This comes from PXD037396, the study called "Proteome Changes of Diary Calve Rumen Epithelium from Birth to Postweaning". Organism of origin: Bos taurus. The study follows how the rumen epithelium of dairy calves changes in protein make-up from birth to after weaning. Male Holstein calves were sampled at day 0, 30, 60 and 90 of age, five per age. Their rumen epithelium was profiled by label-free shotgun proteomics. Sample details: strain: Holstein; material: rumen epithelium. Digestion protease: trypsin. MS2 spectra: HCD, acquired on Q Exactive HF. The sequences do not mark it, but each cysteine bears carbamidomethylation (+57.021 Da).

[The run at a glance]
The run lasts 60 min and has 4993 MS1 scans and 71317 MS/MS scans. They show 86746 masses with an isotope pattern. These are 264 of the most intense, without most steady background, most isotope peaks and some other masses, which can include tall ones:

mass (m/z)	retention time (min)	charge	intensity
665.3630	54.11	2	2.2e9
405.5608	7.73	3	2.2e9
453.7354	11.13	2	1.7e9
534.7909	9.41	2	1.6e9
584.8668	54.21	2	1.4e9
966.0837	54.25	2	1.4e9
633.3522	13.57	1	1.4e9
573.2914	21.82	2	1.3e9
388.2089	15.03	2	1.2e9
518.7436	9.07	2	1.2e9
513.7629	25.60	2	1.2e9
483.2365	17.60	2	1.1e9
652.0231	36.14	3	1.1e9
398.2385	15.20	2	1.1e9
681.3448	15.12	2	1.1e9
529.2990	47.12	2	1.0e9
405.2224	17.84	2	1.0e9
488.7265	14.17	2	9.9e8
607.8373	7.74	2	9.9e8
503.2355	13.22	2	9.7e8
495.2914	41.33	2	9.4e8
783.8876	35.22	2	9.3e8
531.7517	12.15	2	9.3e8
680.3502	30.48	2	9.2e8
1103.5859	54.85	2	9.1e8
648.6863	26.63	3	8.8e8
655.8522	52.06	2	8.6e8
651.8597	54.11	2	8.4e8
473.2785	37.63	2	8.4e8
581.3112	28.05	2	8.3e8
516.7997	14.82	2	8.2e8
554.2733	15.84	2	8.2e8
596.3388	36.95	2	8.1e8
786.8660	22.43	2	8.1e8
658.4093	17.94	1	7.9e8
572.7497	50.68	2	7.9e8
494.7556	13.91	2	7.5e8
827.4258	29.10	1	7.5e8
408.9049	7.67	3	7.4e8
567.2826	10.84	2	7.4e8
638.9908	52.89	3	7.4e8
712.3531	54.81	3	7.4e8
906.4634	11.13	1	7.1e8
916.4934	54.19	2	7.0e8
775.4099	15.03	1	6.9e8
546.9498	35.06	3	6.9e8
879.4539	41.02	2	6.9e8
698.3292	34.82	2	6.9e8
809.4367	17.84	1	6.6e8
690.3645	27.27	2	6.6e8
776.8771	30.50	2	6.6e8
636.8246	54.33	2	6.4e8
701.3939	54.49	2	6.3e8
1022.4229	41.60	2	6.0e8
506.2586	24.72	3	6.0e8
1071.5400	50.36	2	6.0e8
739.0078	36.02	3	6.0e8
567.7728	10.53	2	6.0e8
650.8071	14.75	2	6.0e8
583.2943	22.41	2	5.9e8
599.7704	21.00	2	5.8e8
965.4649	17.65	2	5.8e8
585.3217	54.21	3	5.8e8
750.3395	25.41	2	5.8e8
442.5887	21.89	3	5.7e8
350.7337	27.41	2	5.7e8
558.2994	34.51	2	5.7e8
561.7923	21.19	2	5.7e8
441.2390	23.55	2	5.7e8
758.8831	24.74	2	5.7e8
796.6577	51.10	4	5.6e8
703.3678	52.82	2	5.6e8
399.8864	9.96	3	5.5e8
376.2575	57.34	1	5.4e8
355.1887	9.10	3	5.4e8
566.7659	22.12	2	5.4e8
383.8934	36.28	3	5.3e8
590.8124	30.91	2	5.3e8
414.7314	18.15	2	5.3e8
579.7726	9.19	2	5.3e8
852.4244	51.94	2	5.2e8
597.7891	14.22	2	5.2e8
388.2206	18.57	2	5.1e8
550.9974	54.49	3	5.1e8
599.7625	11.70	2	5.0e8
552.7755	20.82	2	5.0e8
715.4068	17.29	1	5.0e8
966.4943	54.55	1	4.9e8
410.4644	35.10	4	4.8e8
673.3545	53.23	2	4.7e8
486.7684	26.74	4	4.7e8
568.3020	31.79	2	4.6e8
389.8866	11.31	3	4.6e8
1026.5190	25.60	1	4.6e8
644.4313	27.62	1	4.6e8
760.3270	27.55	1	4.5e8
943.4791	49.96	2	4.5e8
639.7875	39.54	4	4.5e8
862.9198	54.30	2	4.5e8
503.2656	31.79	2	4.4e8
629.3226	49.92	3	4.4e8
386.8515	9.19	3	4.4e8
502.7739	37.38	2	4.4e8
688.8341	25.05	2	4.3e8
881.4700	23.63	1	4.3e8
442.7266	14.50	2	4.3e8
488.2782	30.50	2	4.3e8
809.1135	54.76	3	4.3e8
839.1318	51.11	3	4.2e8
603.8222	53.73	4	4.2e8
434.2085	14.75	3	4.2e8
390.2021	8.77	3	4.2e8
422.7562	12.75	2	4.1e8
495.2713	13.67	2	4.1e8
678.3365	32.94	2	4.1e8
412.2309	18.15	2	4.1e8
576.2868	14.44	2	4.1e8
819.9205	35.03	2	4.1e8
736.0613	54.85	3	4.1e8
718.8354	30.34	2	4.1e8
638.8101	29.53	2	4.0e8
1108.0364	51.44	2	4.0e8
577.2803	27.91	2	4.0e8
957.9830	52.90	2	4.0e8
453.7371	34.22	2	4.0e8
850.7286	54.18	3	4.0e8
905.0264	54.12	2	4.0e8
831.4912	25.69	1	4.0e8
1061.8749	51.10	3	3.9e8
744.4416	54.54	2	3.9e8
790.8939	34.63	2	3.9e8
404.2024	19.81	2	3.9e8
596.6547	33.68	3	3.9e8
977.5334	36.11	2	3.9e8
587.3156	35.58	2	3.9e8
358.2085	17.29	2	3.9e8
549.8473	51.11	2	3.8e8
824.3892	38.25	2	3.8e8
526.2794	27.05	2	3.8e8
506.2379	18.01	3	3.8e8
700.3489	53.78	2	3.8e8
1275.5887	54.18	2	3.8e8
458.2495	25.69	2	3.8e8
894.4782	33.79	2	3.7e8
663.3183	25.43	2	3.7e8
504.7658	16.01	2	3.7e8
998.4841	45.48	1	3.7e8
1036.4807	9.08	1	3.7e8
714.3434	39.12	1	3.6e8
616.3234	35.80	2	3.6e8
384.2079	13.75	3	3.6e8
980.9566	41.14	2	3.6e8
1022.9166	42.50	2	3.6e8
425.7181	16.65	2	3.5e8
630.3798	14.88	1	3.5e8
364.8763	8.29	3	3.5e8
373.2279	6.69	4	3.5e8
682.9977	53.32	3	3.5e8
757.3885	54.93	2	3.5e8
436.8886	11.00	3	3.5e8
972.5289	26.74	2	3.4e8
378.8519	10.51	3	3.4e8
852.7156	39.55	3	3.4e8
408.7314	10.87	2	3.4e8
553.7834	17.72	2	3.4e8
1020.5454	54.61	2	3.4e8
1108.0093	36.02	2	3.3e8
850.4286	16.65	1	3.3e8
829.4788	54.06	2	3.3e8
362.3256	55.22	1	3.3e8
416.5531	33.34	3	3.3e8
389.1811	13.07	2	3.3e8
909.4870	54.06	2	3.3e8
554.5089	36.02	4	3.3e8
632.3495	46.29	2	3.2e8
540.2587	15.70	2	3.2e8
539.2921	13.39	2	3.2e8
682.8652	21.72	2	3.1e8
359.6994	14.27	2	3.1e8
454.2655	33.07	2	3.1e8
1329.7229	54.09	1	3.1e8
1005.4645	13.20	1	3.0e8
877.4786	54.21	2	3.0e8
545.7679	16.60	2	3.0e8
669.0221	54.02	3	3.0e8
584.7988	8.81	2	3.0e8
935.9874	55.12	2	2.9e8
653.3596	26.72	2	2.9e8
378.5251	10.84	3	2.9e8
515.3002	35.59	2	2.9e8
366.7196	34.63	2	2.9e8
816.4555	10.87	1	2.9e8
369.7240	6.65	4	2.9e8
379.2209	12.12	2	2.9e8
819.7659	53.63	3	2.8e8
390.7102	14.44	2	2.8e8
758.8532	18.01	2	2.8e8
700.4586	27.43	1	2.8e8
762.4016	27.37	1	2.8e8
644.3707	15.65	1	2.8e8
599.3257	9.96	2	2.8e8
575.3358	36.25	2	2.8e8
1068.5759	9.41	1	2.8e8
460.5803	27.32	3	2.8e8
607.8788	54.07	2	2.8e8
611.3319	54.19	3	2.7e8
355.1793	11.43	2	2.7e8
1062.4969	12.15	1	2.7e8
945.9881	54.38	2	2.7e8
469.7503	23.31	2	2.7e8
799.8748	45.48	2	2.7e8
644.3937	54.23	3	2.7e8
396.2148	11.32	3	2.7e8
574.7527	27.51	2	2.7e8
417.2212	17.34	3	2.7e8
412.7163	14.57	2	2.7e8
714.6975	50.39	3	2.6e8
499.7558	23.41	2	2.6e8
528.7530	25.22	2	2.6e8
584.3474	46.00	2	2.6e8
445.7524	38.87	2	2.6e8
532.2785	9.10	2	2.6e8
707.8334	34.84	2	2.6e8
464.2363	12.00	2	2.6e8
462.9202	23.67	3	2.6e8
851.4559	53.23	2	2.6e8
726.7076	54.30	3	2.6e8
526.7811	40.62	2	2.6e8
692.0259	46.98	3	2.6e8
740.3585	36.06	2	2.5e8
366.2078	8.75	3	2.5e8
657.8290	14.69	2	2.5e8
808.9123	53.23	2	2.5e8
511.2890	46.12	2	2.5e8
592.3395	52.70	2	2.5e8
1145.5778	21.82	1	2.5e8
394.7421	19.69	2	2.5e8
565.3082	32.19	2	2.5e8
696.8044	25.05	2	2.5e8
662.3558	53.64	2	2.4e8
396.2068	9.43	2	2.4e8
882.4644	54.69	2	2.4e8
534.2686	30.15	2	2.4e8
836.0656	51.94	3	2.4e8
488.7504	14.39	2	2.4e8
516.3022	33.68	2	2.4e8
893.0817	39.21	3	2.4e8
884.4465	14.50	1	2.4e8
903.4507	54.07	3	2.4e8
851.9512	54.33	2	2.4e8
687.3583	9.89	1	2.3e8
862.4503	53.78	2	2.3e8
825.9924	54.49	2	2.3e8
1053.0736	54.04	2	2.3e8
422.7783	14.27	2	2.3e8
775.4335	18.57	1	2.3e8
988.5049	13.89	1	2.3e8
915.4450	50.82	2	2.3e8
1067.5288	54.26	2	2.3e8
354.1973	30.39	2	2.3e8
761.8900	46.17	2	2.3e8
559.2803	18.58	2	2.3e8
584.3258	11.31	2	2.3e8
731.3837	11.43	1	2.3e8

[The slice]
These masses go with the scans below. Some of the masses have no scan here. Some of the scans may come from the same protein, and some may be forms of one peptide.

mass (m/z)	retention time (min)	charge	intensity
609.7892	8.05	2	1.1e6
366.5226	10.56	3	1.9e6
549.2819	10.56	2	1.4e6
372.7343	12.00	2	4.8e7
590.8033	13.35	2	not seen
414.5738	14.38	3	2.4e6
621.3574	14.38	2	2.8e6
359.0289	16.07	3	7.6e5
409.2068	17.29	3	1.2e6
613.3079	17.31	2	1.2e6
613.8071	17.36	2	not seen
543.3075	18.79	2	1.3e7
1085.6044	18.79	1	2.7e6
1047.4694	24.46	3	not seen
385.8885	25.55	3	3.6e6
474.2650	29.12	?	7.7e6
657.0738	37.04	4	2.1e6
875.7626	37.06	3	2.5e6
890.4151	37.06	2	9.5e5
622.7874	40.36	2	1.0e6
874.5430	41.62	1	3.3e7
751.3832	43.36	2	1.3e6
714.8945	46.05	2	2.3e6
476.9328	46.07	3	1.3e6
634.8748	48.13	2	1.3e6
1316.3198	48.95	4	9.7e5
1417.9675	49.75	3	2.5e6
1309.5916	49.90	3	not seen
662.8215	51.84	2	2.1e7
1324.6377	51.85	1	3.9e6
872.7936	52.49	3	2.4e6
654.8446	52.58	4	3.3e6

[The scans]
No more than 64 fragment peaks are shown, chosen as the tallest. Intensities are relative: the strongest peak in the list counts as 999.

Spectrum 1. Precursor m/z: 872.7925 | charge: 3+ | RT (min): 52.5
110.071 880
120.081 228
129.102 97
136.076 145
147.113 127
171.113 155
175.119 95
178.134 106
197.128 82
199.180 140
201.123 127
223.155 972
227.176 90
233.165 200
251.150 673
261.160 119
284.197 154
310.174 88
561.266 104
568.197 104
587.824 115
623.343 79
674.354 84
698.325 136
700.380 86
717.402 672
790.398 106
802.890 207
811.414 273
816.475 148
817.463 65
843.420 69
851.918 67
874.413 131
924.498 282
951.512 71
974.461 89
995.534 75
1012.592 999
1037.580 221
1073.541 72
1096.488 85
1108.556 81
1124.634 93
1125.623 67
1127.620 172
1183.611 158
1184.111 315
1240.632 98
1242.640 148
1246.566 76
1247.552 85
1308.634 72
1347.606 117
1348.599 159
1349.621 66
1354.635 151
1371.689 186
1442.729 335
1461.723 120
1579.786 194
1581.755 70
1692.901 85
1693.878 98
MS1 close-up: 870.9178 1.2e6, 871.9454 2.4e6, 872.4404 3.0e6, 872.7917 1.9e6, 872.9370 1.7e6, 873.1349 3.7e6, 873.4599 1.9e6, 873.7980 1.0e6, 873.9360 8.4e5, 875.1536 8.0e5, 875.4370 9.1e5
Ion assignments:
* 175.12 = y1
* 717.40 = y6
* 816.48 = y7
* 1012.59 = y9
* 1127.62 = y10
* 1242.64 = y11
* 1371.69 = y12
* 1442.73 = y13
* 1579.79 = y14
* 790.40 = y14 2+
* 1183.61 = y21 2+
* 251.15 = b2
* 698.33 = b6
* 811.41 = b7
* 924.50 = b8
* 1037.58 = b9
* 587.82 = b10 2+
* 623.34 = b11 2+
* 802.89 = b14 2+
* 700.38 = y6-NH3
* 951.51 = y17-NH3 2+
* 1184.11 = b21-H2O 2+
* 223.16 = a2
* 171.11 = int(LG)
* 197.13 = int(PV)
* 199.18 = int(LL-CO)
* 201.12 = int(IS)
* 227.18 = int(LL)
* 110.07 = imm H
* 120.08 = imm F
Best match: HISCSLLILHAEDDPVVPFQLGR [99%]

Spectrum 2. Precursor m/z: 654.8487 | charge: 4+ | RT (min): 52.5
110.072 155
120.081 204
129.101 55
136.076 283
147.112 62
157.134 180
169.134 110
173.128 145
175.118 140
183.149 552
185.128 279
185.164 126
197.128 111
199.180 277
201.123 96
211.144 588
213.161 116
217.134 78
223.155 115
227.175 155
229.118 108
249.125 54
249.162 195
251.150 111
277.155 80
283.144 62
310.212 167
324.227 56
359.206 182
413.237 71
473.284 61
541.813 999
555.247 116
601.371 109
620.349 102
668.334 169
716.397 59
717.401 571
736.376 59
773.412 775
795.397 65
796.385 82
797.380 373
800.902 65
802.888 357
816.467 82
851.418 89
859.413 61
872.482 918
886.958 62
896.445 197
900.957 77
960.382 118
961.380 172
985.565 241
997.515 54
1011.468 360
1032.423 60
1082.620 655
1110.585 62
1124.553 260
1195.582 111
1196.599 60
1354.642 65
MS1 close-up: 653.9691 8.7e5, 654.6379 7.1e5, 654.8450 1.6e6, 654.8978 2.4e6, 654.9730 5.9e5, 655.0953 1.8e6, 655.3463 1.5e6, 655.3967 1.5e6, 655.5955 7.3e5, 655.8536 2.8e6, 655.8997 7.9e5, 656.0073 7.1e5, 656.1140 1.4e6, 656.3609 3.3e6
The same neutral mass as scan 1, at another charge and at about the same time. The peaks in common include scan 1's b2, b14 2+, y1, y6 and y7.
Ion assignments:
* 175.12 = y1
* 473.28 = y4
* 620.35 = y5
* 717.40 = y6
* 359.21 = y6 2+
* 816.47 = y7
* 251.15 = b2
* 802.89 = b14 2+
* 851.42 = b15 2+
* 900.96 = b16 2+
* 1110.59 = y10-NH3
* 1354.64 = y12-NH3
* 736.38 = b13-H2O 2+
* 223.16 = a2
* 110.07 = imm H
* 120.08 = imm F
Best match: HISCSLLILHAEDDPVVPFQLGR [90%]
Probably mixed in: LLPLVGDEALIR (2+, m/z 654.90): b2 227.18, b3 324.23, y6 716.40, y7 773.41, y8 872.48, y9 985.57, y10 1082.62

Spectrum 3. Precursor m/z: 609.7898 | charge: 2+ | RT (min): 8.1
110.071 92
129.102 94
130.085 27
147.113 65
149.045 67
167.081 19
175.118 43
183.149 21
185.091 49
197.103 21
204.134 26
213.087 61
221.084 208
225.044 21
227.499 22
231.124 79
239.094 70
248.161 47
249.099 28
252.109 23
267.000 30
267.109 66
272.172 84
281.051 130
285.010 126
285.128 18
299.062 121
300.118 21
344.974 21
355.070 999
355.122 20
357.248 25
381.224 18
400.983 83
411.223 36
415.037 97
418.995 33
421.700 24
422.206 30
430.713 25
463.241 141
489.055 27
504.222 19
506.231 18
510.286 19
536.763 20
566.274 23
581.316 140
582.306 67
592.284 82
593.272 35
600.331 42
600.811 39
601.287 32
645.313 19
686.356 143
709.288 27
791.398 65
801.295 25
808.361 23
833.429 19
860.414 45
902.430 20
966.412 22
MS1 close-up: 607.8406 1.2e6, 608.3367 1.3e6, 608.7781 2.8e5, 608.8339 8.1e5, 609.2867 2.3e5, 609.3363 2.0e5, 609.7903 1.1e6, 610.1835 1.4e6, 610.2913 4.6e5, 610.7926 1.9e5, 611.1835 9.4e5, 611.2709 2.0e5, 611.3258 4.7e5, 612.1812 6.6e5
Ion assignments:
* 147.11 = y1
* 248.16 = y2
* 411.22 = y3
* 510.29 = y4
* 791.40 = y7
* 213.09 = b2
* 300.12 = b3
* 709.29 = b7
* 808.36 = b8
* 129.10 = y1-H2O
* 130.09 = y1-NH3
* 902.43 = y8-NH3
* 185.09 = a2
* 110.07 = imm H
Best match: (+26)-EGSQGSHVYTK [35%]

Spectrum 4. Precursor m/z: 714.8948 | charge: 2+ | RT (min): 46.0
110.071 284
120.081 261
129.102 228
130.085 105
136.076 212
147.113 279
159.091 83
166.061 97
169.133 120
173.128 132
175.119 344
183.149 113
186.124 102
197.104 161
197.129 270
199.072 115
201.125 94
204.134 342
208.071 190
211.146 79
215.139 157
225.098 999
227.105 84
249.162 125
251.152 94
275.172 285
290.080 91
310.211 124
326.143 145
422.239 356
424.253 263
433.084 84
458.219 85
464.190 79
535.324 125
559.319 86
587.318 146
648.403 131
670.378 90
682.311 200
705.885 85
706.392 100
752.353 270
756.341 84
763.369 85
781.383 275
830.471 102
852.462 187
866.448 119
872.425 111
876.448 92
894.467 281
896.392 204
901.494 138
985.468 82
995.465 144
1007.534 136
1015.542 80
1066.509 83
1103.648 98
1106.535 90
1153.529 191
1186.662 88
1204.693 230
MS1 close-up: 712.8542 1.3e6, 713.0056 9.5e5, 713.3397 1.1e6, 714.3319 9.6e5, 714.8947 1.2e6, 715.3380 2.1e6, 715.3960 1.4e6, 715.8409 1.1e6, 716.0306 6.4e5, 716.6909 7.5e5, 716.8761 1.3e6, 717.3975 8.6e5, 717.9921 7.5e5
Ion assignments:
* 147.11 = y1
* 204.13 = y2
* 275.17 = y3
* 422.24 = y4
* 535.32 = y5
* 648.40 = y6
* 1103.65 = y10
* 1204.69 = y11
* 225.10 = b2
* 326.14 = b3
* 682.31 = b6
* 781.38 = b7
* 894.47 = b8
* 129.10 = y1-H2O
* 130.09 = y1-NH3
* 186.12 = y2-H2O
* 763.37 = b7-H2O
* 876.45 = b8-H2O
* 197.10 = a2
* 705.89 = precursor-H2O 2+
* 110.07 = imm H
* 120.08 = imm F
* 706.39 = precursor-H2O 2+ 13C
Best match: SHTDQLVLIFAGK [99%]

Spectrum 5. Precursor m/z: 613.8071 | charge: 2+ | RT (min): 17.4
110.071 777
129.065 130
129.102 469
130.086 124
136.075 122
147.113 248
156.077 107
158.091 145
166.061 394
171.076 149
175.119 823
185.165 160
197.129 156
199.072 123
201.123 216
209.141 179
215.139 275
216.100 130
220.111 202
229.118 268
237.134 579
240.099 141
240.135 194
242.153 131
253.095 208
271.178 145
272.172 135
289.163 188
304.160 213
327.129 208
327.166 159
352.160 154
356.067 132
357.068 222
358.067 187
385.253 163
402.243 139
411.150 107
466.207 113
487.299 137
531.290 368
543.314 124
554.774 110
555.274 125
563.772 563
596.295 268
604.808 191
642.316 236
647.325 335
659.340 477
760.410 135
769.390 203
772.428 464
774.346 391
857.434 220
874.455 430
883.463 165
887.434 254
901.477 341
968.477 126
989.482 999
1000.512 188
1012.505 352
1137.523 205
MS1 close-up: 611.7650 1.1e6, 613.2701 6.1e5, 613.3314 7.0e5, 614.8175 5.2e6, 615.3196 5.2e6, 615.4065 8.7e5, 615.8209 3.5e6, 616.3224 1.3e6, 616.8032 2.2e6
Ion assignments:
* 175.12 = y1
* 487.30 = y5
* 647.33 = y6
* 760.41 = y7
* 874.46 = y8
* 989.48 = y9
* 563.77 = y10 2+
* 237.13 = b2
* 352.16 = b3
* 466.21 = b4
* 158.09 = y1-NH3
* 857.43 = y8-NH3
* 554.77 = y10-H2O 2+
* 209.14 = a2
* 110.07 = imm H
* 555.27 = y10-H2O 2+ 13C
Best match: VHDNICGALAR as its M+1 isotope [99%]

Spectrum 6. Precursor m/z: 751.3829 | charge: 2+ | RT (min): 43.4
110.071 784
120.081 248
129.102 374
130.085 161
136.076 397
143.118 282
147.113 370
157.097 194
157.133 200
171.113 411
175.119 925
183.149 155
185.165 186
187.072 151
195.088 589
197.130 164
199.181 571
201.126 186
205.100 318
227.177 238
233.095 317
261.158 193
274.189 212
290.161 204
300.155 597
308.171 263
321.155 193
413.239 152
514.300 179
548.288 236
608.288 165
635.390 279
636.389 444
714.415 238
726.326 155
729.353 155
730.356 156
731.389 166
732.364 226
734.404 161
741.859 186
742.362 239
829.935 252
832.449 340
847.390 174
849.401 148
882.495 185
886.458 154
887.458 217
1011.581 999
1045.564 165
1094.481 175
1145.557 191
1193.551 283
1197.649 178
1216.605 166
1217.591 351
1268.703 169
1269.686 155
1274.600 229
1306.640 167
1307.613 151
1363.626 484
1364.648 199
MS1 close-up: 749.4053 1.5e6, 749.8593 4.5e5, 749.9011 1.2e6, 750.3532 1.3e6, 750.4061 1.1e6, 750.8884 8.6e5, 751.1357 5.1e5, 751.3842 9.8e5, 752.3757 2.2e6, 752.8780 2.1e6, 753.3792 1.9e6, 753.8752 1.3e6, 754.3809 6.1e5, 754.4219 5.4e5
Ion assignments:
* 175.12 = y1
* 514.30 = y4
* 714.42 = y6
* 1011.58 = y9
* 1197.65 = y11
* 233.10 = b2
* 205.10 = a2
Best match: TMAGEPTVSLPELR as its M+1 isotope [70%]

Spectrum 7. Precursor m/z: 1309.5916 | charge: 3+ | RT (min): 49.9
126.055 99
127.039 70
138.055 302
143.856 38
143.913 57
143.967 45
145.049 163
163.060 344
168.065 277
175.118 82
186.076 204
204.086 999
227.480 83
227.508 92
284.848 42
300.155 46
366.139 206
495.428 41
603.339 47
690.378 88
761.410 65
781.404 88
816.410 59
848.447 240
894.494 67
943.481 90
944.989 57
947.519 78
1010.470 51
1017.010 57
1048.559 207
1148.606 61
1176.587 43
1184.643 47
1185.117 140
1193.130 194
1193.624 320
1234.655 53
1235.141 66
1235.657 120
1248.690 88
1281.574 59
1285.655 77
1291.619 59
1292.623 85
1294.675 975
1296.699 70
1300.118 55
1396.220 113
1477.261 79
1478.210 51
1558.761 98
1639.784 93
Ion assignments:
* 175.12 = y1
* 603.34 = y5
* 690.38 = y6
* 761.41 = y7
* 848.45 = y8
* 947.52 = y9
* 1048.56 = y10
* 1248.69 = y12
* 781.40 = b7
* 894.49 = b8
* 138.06 = oxonium HexNAc fragment
* 168.07 = oxonium HexNAc-2H2O
* 186.08 = oxonium HexNAc-H2O
* 204.09 = oxonium HexNAc
* 366.14 = oxonium HexHexNAc
* 1193.13 = Y0 2+
* 1294.68 = Y1 2+
* 1396.22 = Y2 2+
* 1193.62 = Y0 2+ 13C
Best match: GCLLLSHLN(HexNAc2Hex7)ETVTVSASLESVR as its M+1 isotope [90%]

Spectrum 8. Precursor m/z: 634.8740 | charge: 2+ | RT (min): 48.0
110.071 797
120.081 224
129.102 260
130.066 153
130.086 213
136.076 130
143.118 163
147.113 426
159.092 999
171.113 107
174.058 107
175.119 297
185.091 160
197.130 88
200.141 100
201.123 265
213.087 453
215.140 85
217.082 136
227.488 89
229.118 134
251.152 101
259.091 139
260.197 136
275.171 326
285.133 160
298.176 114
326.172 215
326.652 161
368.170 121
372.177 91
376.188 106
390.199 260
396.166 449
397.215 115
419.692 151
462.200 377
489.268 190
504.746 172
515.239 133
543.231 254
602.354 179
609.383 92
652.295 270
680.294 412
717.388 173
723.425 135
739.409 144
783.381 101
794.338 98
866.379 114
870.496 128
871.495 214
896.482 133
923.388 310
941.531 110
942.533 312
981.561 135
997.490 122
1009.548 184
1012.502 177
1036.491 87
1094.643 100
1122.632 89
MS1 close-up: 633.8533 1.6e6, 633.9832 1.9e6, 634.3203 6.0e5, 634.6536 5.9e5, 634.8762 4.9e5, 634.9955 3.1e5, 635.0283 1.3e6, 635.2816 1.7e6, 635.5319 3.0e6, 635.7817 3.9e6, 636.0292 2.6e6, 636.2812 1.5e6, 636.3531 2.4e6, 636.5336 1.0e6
Ion assignments:
* 147.11 = y1
* 260.20 = y2
* 174.06 = b1
* 1009.55 = b8
* 1122.63 = b9
* 129.10 = y1-H2O
* 130.09 = y1-NH3
* 981.56 = a8
* 1094.64 = a9
Best match: (ac)-MEVLRPQLIK [70%]; else QRLNAAQNLIK [5%]
More than one peptide fits the precursor and some of the fragments.

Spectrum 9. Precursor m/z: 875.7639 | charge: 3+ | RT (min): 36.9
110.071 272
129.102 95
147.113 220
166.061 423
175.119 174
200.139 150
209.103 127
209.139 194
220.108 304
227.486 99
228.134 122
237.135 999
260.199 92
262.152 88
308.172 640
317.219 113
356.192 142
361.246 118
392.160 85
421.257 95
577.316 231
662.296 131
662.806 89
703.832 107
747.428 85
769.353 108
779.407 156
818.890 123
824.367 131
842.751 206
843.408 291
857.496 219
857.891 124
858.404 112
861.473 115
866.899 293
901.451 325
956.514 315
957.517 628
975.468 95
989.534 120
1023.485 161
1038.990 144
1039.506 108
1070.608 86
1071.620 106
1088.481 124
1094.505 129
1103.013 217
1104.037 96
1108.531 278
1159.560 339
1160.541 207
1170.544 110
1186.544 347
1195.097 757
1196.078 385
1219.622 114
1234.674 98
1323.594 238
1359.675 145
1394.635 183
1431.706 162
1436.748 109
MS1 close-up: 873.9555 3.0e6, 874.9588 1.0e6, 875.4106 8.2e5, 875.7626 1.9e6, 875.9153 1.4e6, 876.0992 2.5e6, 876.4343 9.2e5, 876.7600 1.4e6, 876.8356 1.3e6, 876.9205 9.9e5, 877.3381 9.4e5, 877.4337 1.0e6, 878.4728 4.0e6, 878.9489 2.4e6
Ion assignments:
* 147.11 = y1
* 260.20 = y2
* 361.25 = y3
* 577.32 = y5
* 747.43 = y7
* 861.47 = y8
* 989.53 = y9
* 1219.62 = y11
* 1431.71 = y13
* 901.45 = y16 2+
* 1038.99 = y18 2+
* 1103.01 = y19 2+
* 1159.56 = y20 2+
* 1195.10 = y21 2+
* 237.14 = b2
* 308.17 = b3
* 421.26 = b4
* 824.37 = b7
* 703.83 = b12 2+
* 769.35 = b13 2+
* 818.89 = b14 2+
* 975.47 = b17 2+
* 129.10 = y1-H2O
* 843.41 = y15-NH3 2+
* 1094.51 = y19-NH3 2+
* 1186.54 = y21-NH3 2+
* 209.14 = a2
* 200.14 = int(VQ-CO)
* 209.10 = int(HA)
* 228.13 = int(VQ)
* 110.07 = imm H
Best match: VHAIQCDVRDPDMVQNAVSETIK [99%]

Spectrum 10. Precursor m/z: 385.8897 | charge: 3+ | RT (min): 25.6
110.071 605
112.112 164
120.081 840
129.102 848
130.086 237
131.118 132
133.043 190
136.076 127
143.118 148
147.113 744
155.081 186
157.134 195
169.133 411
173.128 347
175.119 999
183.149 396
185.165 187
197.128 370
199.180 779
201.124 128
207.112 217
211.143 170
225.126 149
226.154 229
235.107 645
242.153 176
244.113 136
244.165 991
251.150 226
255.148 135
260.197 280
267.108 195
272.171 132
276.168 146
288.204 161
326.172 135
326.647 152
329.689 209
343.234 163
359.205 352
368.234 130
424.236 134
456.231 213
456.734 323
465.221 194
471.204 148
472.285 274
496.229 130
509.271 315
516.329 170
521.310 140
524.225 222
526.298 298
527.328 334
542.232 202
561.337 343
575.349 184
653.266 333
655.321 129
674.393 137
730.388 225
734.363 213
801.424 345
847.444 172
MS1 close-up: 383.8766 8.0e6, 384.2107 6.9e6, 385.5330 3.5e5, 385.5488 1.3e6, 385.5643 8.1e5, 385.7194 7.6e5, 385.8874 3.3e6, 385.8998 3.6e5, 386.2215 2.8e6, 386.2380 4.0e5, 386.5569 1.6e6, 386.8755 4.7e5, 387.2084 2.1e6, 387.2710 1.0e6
Ion assignments:
* 147.11 = y1
* 260.20 = y2
* 526.30 = y4
* 730.39 = y6
* 801.42 = y7
* 129.10 = y1-H2O
* 130.09 = y1-NH3
* 509.27 = y4-NH3
* 456.73 = y8-NH3 2+
* 199.18 = a2
* 110.07 = imm H
* 120.08 = imm F
Best match: LLQAGFHELK [99%]

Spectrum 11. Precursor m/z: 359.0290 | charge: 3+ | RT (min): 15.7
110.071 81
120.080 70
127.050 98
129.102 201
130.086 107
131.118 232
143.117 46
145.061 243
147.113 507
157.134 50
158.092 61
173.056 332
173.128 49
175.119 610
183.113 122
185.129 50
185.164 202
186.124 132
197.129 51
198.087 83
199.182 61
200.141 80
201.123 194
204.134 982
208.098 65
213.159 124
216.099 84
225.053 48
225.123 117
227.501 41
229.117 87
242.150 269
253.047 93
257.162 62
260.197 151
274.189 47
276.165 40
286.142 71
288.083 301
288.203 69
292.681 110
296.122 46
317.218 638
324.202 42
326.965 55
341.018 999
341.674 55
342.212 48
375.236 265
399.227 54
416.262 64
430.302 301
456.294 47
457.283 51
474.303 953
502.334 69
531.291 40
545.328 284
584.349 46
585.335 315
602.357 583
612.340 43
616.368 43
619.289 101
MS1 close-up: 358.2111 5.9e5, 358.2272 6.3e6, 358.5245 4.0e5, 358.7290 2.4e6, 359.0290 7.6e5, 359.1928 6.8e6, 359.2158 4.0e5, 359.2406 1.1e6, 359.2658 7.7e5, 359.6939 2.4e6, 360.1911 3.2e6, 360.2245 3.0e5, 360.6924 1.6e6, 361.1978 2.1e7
Ion assignments: -
Best match: none found

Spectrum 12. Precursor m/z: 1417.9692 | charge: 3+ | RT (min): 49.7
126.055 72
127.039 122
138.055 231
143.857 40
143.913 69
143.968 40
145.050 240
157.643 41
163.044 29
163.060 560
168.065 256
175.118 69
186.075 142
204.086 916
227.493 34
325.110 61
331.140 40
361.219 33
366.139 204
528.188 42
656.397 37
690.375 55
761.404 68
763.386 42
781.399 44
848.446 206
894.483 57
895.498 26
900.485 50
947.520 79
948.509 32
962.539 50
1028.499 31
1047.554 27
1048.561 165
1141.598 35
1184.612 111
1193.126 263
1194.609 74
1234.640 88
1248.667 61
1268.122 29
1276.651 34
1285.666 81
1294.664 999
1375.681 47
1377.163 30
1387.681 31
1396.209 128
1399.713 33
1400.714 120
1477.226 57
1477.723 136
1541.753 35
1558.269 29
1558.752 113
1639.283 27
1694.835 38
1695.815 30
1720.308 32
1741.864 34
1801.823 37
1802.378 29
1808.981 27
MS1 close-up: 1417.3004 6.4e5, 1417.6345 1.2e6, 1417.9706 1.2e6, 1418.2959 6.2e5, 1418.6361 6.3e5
Ion assignments:
* 175.12 = y1
* 361.22 = y3
* 690.38 = y6
* 761.40 = y7
* 848.45 = y8
* 947.52 = y9
* 1048.56 = y10
* 1248.67 = y12
* 331.14 = b3
* 781.40 = b7
* 894.48 = b8
* 948.51 = b18 2+
* 763.39 = b7-H2O
* 138.06 = oxonium HexNAc fragment
* 168.07 = oxonium HexNAc-2H2O
* 186.08 = oxonium HexNAc-H2O
* 204.09 = oxonium HexNAc
* 366.14 = oxonium HexHexNAc
* 528.19 = oxonium Hex2HexNAc
* 1193.13 = Y0 2+
* 1294.66 = Y1 2+
* 1396.21 = Y2 2+
* 1477.23 = Y3 2+
* 1558.27 = Y4 2+
* 1639.28 = Y5 2+
* 1477.72 = Y3 2+ 13C
Best match: GCLLLSHLN(HexNAc2Hex9)ETVTVSASLESVR as its M+2 isotope [90%]

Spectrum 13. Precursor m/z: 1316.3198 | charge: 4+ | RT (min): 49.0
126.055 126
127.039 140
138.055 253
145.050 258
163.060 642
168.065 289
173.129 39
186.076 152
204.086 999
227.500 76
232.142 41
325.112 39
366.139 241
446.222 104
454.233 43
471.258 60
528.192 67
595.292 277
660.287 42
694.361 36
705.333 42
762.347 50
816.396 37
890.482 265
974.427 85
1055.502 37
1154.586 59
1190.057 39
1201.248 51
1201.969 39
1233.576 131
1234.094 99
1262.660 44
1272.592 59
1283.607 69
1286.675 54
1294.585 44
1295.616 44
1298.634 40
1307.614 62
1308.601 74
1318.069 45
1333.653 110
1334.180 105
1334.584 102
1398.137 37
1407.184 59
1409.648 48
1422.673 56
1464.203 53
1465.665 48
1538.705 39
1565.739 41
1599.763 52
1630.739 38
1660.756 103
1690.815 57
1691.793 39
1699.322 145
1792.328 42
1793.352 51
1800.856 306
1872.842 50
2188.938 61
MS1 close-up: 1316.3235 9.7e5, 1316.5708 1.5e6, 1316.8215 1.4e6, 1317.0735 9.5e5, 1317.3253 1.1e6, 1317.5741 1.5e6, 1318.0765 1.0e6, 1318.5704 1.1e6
Ion assignments:
* 232.14 = y2
* 595.29 = y5
* 694.36 = y6
* 890.48 = y8
* 1262.66 = y12
* 1422.67 = y13
* 1190.06 = y22 2+
* 1233.58 = y23 2+
* 1333.65 = y25 2+
* 1407.18 = y26 2+
* 1464.20 = y27 2+
* 471.26 = b5
* 454.23 = b5-NH3
* 816.40 = b8-NH3
* 173.13 = a2
* 138.06 = oxonium HexNAc fragment
* 168.07 = oxonium HexNAc-2H2O
* 186.08 = oxonium HexNAc-H2O
* 204.09 = oxonium HexNAc
* 366.14 = oxonium HexHexNAc
* 528.19 = oxonium Hex2HexNAc
* 1699.32 = Y0 2+
* 1800.86 = Y1 2+
Best match: SLGNVN(HexNAc2Hex9)FTVSAEAVESQELCGSEVPVVPEHGR [90%]

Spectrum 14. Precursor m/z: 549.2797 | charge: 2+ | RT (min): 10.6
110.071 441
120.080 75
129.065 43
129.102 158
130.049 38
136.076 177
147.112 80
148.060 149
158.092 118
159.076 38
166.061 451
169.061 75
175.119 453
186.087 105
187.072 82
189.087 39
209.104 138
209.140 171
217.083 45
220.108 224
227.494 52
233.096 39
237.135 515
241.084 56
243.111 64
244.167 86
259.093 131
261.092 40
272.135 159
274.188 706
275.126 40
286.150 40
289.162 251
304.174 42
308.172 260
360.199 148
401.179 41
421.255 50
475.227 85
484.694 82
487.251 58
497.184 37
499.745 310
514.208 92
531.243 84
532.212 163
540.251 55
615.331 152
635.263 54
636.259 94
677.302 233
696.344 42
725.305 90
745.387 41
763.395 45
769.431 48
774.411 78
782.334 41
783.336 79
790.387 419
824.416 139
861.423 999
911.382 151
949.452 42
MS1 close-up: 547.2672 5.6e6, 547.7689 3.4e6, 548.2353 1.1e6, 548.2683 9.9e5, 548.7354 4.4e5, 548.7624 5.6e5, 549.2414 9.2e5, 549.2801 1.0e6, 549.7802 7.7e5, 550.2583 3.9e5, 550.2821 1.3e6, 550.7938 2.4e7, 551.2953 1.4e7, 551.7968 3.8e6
Relative to scan 9, this peptide measures about 1527.73 Da lighter. Recurring here: scan 9's b2, b3 and b4. Shifted by that mass, divided by the ion's charge: scan 9's y18 2+ to 275.13 (y4 2+ here).
Ion assignments:
* 175.12 = y1
* 274.19 = y2
* 275.13 = y4 2+
* 677.30 = y5
* 790.39 = y6
* 861.42 = y7
* 499.75 = y8 2+
* 237.14 = b2
* 308.17 = b3
* 421.26 = b4
* 158.09 = y1-NH3
* 532.21 = y4-NH3
* 209.14 = a2
* 209.10 = int(HA)
* 110.07 = imm H
Best match: VHAIQCDVR [99%]

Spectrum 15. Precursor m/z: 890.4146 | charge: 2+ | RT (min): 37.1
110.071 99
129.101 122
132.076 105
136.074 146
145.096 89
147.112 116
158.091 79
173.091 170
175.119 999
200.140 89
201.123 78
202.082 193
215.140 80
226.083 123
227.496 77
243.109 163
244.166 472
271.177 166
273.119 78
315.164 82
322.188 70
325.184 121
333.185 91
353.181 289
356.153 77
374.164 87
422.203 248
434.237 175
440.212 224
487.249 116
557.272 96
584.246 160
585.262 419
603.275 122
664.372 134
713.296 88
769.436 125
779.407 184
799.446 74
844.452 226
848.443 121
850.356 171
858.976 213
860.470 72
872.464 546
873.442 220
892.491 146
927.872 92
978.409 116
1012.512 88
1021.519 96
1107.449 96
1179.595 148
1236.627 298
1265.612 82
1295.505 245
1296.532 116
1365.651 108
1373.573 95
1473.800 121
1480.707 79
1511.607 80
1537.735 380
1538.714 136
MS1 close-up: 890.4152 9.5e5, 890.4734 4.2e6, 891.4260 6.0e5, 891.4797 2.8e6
Ion assignments:
* 175.12 = y1
* 322.19 = y2
* 664.37 = y5
* 779.41 = y6
* 892.49 = y7
* 1021.52 = y8
* 1179.60 = y10
* 1236.63 = y11
* 1365.65 = y12
* 1480.71 = y13
* 1537.74 = y14
* 243.11 = b2
* 158.09 = y1-NH3
* 226.08 = b2-NH3
Best match: NQGDEGGTEIDTLQFR [99%]
Probably mixed in: TASNIIDVSAADSQGMEQHEYMDR (3+, m/z 890.06): b2 173.09, b5 487.25, y5 713.30, y6 850.36, y7 978.41, y8 1107.45

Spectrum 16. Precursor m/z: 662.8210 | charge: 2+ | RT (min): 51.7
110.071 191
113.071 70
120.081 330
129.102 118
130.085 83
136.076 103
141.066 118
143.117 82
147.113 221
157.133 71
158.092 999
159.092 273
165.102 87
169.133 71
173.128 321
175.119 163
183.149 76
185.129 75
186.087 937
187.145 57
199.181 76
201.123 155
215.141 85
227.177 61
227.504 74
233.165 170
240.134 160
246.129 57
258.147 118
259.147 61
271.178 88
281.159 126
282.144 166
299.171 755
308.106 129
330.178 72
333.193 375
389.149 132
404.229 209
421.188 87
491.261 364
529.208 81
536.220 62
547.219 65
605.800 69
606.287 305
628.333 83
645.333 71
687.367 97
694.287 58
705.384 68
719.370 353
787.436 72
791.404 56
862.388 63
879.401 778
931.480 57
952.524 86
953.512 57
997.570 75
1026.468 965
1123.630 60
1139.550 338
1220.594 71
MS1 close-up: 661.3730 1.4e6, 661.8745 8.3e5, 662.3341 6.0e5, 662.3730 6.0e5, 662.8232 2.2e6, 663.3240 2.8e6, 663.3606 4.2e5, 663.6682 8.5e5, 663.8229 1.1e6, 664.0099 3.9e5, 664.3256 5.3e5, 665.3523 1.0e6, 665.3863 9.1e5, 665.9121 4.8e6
Ion assignments:
* 147.11 = y1
* 333.19 = y2
* 404.23 = y3
* 491.26 = y4
* 606.29 = y5
* 719.37 = y6
* 879.40 = y7
* 1026.47 = y8
* 1139.55 = y9
* 605.80 = y10 2+
* 186.09 = b2
* 299.17 = b3
* 129.10 = y1-H2O
* 130.09 = y1-NH3
* 281.16 = b3-H2O
* 282.14 = b3-NH3
* 158.09 = a2
* 271.18 = a3
* 157.13 = int(AL-CO)
* 185.13 = int(AL)
* 308.11 = int(FC)
* 389.15 = int(CLD)
* 421.19 = int(LFC)
* 536.22 = int(FCLD)
* 120.08 = imm F
* 159.09 = imm W
Best match: NALFCLDSAWK [99%]

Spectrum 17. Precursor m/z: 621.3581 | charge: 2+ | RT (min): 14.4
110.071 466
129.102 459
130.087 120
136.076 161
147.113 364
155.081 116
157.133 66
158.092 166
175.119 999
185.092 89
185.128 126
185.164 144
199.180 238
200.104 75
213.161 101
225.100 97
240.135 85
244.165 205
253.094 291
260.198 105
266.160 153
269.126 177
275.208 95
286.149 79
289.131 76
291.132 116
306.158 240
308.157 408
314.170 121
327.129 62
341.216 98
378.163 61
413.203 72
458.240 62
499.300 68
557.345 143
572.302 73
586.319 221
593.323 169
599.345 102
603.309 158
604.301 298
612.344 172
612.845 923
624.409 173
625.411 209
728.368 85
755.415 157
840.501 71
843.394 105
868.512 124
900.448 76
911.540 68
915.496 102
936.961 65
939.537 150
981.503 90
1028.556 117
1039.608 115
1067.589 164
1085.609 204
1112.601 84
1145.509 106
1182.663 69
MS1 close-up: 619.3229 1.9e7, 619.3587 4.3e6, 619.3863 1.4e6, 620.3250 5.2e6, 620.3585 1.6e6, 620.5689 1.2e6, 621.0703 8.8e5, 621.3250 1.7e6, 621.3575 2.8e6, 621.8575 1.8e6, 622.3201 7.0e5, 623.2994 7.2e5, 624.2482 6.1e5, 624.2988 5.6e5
Ion assignments:
* 175.12 = y1
* 915.50 = y8
* 1085.61 = y10
* 755.42 = b7
* 868.51 = b8
* 939.54 = b9
* 1067.59 = b10
* 158.09 = y1-NH3
* 286.15 = y2-NH3
* 840.50 = a8
* 911.54 = a9
* 612.34 = precursor-H2O 2+
* 612.85 = precursor-NH3 2+
Best match: RGLQATQLAQR [99%]

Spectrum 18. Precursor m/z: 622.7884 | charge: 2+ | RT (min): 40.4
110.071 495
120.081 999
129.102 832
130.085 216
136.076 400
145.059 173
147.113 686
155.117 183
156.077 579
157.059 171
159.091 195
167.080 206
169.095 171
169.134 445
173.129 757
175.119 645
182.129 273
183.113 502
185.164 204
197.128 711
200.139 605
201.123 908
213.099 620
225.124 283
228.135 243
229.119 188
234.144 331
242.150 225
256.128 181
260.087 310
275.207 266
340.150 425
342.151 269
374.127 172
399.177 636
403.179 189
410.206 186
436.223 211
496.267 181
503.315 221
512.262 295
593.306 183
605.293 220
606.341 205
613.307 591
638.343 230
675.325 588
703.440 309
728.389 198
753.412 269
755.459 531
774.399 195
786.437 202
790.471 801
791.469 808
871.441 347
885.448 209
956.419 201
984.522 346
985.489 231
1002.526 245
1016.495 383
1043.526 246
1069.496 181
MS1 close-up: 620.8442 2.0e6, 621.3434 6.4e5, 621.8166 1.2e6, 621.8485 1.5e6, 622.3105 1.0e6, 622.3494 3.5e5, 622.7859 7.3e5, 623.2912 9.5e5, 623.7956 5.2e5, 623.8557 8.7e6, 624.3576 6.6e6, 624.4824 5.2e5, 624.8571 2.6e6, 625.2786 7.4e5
Ion assignments:
* 156.08 = y1
* 213.10 = y2
* 399.18 = y3
* 512.26 = y4
* 675.33 = y5
* 774.40 = y6
* 871.44 = y7
* 436.22 = y7 2+
* 985.49 = y8
* 145.06 = b2
* 260.09 = b3
* 374.13 = b4
* 110.07 = imm H
* 136.08 = imm Y
* 159.09 = imm W
Best match: SGDNPVYIWGH [99%]

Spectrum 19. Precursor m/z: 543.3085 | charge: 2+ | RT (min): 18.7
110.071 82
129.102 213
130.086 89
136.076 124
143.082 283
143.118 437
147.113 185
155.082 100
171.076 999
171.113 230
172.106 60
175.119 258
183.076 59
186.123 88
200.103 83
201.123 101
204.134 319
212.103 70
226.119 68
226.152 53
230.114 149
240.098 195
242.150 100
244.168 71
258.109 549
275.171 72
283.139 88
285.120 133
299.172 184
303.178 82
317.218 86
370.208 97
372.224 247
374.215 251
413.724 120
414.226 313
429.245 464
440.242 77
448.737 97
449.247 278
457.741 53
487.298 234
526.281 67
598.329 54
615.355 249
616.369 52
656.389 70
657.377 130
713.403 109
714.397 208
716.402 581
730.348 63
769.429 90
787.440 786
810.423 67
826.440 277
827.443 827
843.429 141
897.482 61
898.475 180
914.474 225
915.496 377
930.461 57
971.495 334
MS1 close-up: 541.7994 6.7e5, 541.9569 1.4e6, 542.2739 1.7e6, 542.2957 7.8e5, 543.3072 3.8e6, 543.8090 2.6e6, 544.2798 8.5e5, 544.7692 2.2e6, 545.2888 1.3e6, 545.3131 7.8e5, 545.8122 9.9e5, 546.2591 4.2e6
Ion assignments:
* 175.12 = y1
* 303.18 = y2
* 374.22 = y3
* 487.30 = y4
* 615.36 = y5
* 716.40 = y6
* 787.44 = y7
* 915.50 = y8
* 171.11 = b2
* 299.17 = b3
* 370.21 = b4
* 598.33 = y5-NH3
* 769.43 = y7-H2O
* 897.48 = y8-H2O
* 898.48 = y8-NH3
* 449.25 = y8-H2O 2+
* 143.12 = a2
Best match: GLQATQLAQR [99%]

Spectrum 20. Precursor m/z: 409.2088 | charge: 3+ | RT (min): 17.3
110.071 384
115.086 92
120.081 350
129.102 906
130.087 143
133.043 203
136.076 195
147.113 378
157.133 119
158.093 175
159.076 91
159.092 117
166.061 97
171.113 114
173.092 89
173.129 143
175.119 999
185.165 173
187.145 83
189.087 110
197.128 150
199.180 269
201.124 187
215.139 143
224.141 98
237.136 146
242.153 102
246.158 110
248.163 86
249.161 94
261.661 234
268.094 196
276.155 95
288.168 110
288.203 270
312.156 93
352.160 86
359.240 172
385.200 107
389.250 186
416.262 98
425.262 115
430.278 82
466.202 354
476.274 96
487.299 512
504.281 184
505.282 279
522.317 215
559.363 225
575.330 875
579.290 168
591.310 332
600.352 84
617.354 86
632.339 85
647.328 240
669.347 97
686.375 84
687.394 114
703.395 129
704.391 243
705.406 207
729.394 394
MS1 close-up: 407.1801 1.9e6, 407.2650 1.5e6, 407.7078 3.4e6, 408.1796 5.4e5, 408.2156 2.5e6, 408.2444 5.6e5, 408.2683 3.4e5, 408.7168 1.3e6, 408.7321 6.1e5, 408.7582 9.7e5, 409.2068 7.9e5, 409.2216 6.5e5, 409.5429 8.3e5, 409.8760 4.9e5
Ion assignments:
* 175.12 = y1
* 246.16 = y2
* 359.24 = y3
* 430.28 = y4
* 487.30 = y5
* 647.33 = y6
* 237.14 = b2
* 352.16 = b3
* 466.20 = b4
* 579.29 = b5
* 158.09 = y1-NH3
* 110.07 = imm H
* 133.04 = imm C(cam)
Best match: VHDNICGALAR [99%]

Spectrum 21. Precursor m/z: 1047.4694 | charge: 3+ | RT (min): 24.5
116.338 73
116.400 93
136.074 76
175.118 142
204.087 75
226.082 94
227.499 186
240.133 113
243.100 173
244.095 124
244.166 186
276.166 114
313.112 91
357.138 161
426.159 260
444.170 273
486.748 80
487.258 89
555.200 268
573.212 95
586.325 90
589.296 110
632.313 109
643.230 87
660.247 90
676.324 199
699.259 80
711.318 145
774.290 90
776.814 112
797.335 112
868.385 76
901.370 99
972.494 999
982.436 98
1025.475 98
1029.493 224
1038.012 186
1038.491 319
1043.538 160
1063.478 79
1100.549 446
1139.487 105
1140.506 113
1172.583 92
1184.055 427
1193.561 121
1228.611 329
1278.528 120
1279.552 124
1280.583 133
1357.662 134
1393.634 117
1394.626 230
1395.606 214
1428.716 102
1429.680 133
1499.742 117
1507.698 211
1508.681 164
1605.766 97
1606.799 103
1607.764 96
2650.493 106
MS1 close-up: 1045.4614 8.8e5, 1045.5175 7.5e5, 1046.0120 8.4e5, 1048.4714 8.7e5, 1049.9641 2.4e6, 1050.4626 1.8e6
Ion assignments:
* 244.17 = y2
* 632.31 = y6
* 972.49 = y10
* 486.75 = y10 2+
* 1043.54 = y11
* 1100.55 = y12
* 1228.61 = y14
* 1357.66 = y15
* 1428.72 = y16
* 1499.74 = y17
* 1184.06 = y26 2+
* 243.10 = b2
* 357.14 = b3
* 444.17 = b4
* 573.21 = b5
* 660.25 = b6
* 774.29 = b8
* 426.16 = b4-H2O
* 555.20 = b5-H2O
* 643.23 = b6-NH3
* 699.26 = b7-H2O
* 226.08 = int(EN-H2O)
* 240.13 = int(APA)
* 244.10 = int(EN)
Best match: (ac)-AENSESGGPPSSQDNAAAAEGAGAPAATASTEPK [90%]

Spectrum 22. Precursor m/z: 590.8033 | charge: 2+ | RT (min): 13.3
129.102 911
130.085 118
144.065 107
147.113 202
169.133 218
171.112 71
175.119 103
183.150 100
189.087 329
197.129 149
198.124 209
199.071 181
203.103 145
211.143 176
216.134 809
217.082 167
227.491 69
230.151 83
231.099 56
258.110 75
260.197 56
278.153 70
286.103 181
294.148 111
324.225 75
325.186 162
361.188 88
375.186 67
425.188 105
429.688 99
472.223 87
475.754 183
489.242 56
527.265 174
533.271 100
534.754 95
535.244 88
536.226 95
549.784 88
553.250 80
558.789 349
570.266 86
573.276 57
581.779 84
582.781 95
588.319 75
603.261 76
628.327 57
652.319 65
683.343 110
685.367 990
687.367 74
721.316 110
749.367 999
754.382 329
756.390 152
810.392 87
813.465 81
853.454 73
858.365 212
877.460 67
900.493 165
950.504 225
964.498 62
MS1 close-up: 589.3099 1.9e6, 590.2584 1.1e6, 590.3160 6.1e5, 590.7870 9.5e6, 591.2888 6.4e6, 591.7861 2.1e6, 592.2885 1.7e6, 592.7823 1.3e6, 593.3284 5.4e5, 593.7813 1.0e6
Ion assignments:
* 175.12 = y1
* 570.27 = y4
* 683.34 = y5
* 754.38 = y6
* 853.45 = y7
* 950.50 = y8
* 475.75 = y8 2+
* 231.10 = b2
* 203.10 = a2
Best match: TEPVALEHER [90%]

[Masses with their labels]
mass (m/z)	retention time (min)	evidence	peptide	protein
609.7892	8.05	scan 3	(+26)-EGSQGSHVYTK (only a guess)	A2M, if the peptide is right
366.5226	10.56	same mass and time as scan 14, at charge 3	VHAIQCDVR	DECR1
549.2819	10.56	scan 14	VHAIQCDVR	DECR1
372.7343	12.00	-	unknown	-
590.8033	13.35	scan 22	TEPVALEHER	ABHD12
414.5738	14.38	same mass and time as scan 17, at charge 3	RGLQATQLAQR	TSTD1
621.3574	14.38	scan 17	RGLQATQLAQR	TSTD1
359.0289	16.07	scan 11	unknown	-
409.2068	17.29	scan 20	VHDNICGALAR	IPO4
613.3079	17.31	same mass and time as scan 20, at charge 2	VHDNICGALAR	IPO4
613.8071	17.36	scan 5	VHDNICGALAR as its M+1 isotope	IPO4
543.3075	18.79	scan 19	GLQATQLAQR	TSTD1
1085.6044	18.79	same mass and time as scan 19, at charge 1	GLQATQLAQR	TSTD1
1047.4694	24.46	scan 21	(ac)-AENSESGGPPSSQDNAAAAEGAGAPAATASTEPK	UBQLN1
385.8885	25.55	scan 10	LLQAGFHELK	DNPEP
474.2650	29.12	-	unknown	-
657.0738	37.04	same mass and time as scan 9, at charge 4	VHAIQCDVRDPDMVQNAVSETIK	DECR1
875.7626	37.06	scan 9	VHAIQCDVRDPDMVQNAVSETIK	DECR1
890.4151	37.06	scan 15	NQGDEGGTEIDTLQFR	POLR1C
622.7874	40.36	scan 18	SGDNPVYIWGH	ABHD12
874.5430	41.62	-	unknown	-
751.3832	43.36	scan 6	TMAGEPTVSLPELR as its M+1 isotope (uncertain)	TSTD1, if the peptide is right
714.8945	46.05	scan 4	SHTDQLVLIFAGK	UBQLN1
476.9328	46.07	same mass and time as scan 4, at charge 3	SHTDQLVLIFAGK	UBQLN1
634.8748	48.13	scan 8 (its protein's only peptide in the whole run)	(ac)-MEVLRPQLIK (uncertain)	ASCC1, if the peptide is right (rests on one peptide)
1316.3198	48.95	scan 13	SLGNVN(HexNAc2Hex9)FTVSAEAVESQELCGSEVPVVPEHGR	A2M
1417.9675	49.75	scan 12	GCLLLSHLN(HexNAc2Hex9)ETVTVSASLESVR as its M+2 isotope	A2M
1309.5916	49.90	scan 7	GCLLLSHLN(HexNAc2Hex7)ETVTVSASLESVR as its M+1 isotope	A2M
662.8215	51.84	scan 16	NALFCLDSAWK	A2M
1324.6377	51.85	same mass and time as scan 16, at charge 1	NALFCLDSAWK	A2M
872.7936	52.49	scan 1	HISCSLLILHAEDDPVVPFQLGR	ABHD12
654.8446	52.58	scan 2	HISCSLLILHAEDDPVVPFQLGR	ABHD12

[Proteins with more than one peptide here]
- Scans 1, 2, 18 and 22: 3 peptides of Lysophosphatidylserine lipase ABHD12 (ABHD12, Q08DW9). These scans cover residues 5-14, 235-245 and 320-342 of its 398 residues.
- Scans 4 and 21: 2 peptides of Retina ubiquilin (UBQLN1, Q95M59). These scans cover residues 2-35 and 71-83 of its 595 residues.
- Scans 7, 12, 13 and 16: 3 peptides of Alpha-2-macroglobulin (A2M, Q7SIH1). These scans cover residues 47-68, 865-896 and 1160-1170 of its 1510 residues. Scan 3 may belong here too.
- Scans 9 and 14: 2 peptides of 2,4-dienoyl-CoA reductase [(3E)-enoyl-CoA-producing], mitochondrial (DECR1, A0A3Q1LNW7). These scans cover residues 105-127 of its 329 residues.
- Scans 17 and 19: 2 peptides of Thiosulfate sulfurtransferase like domain containing 1 (TSTD1, F1MW03). These scans cover residues 105-115 of its 141 residues. Scan 6 may belong here too.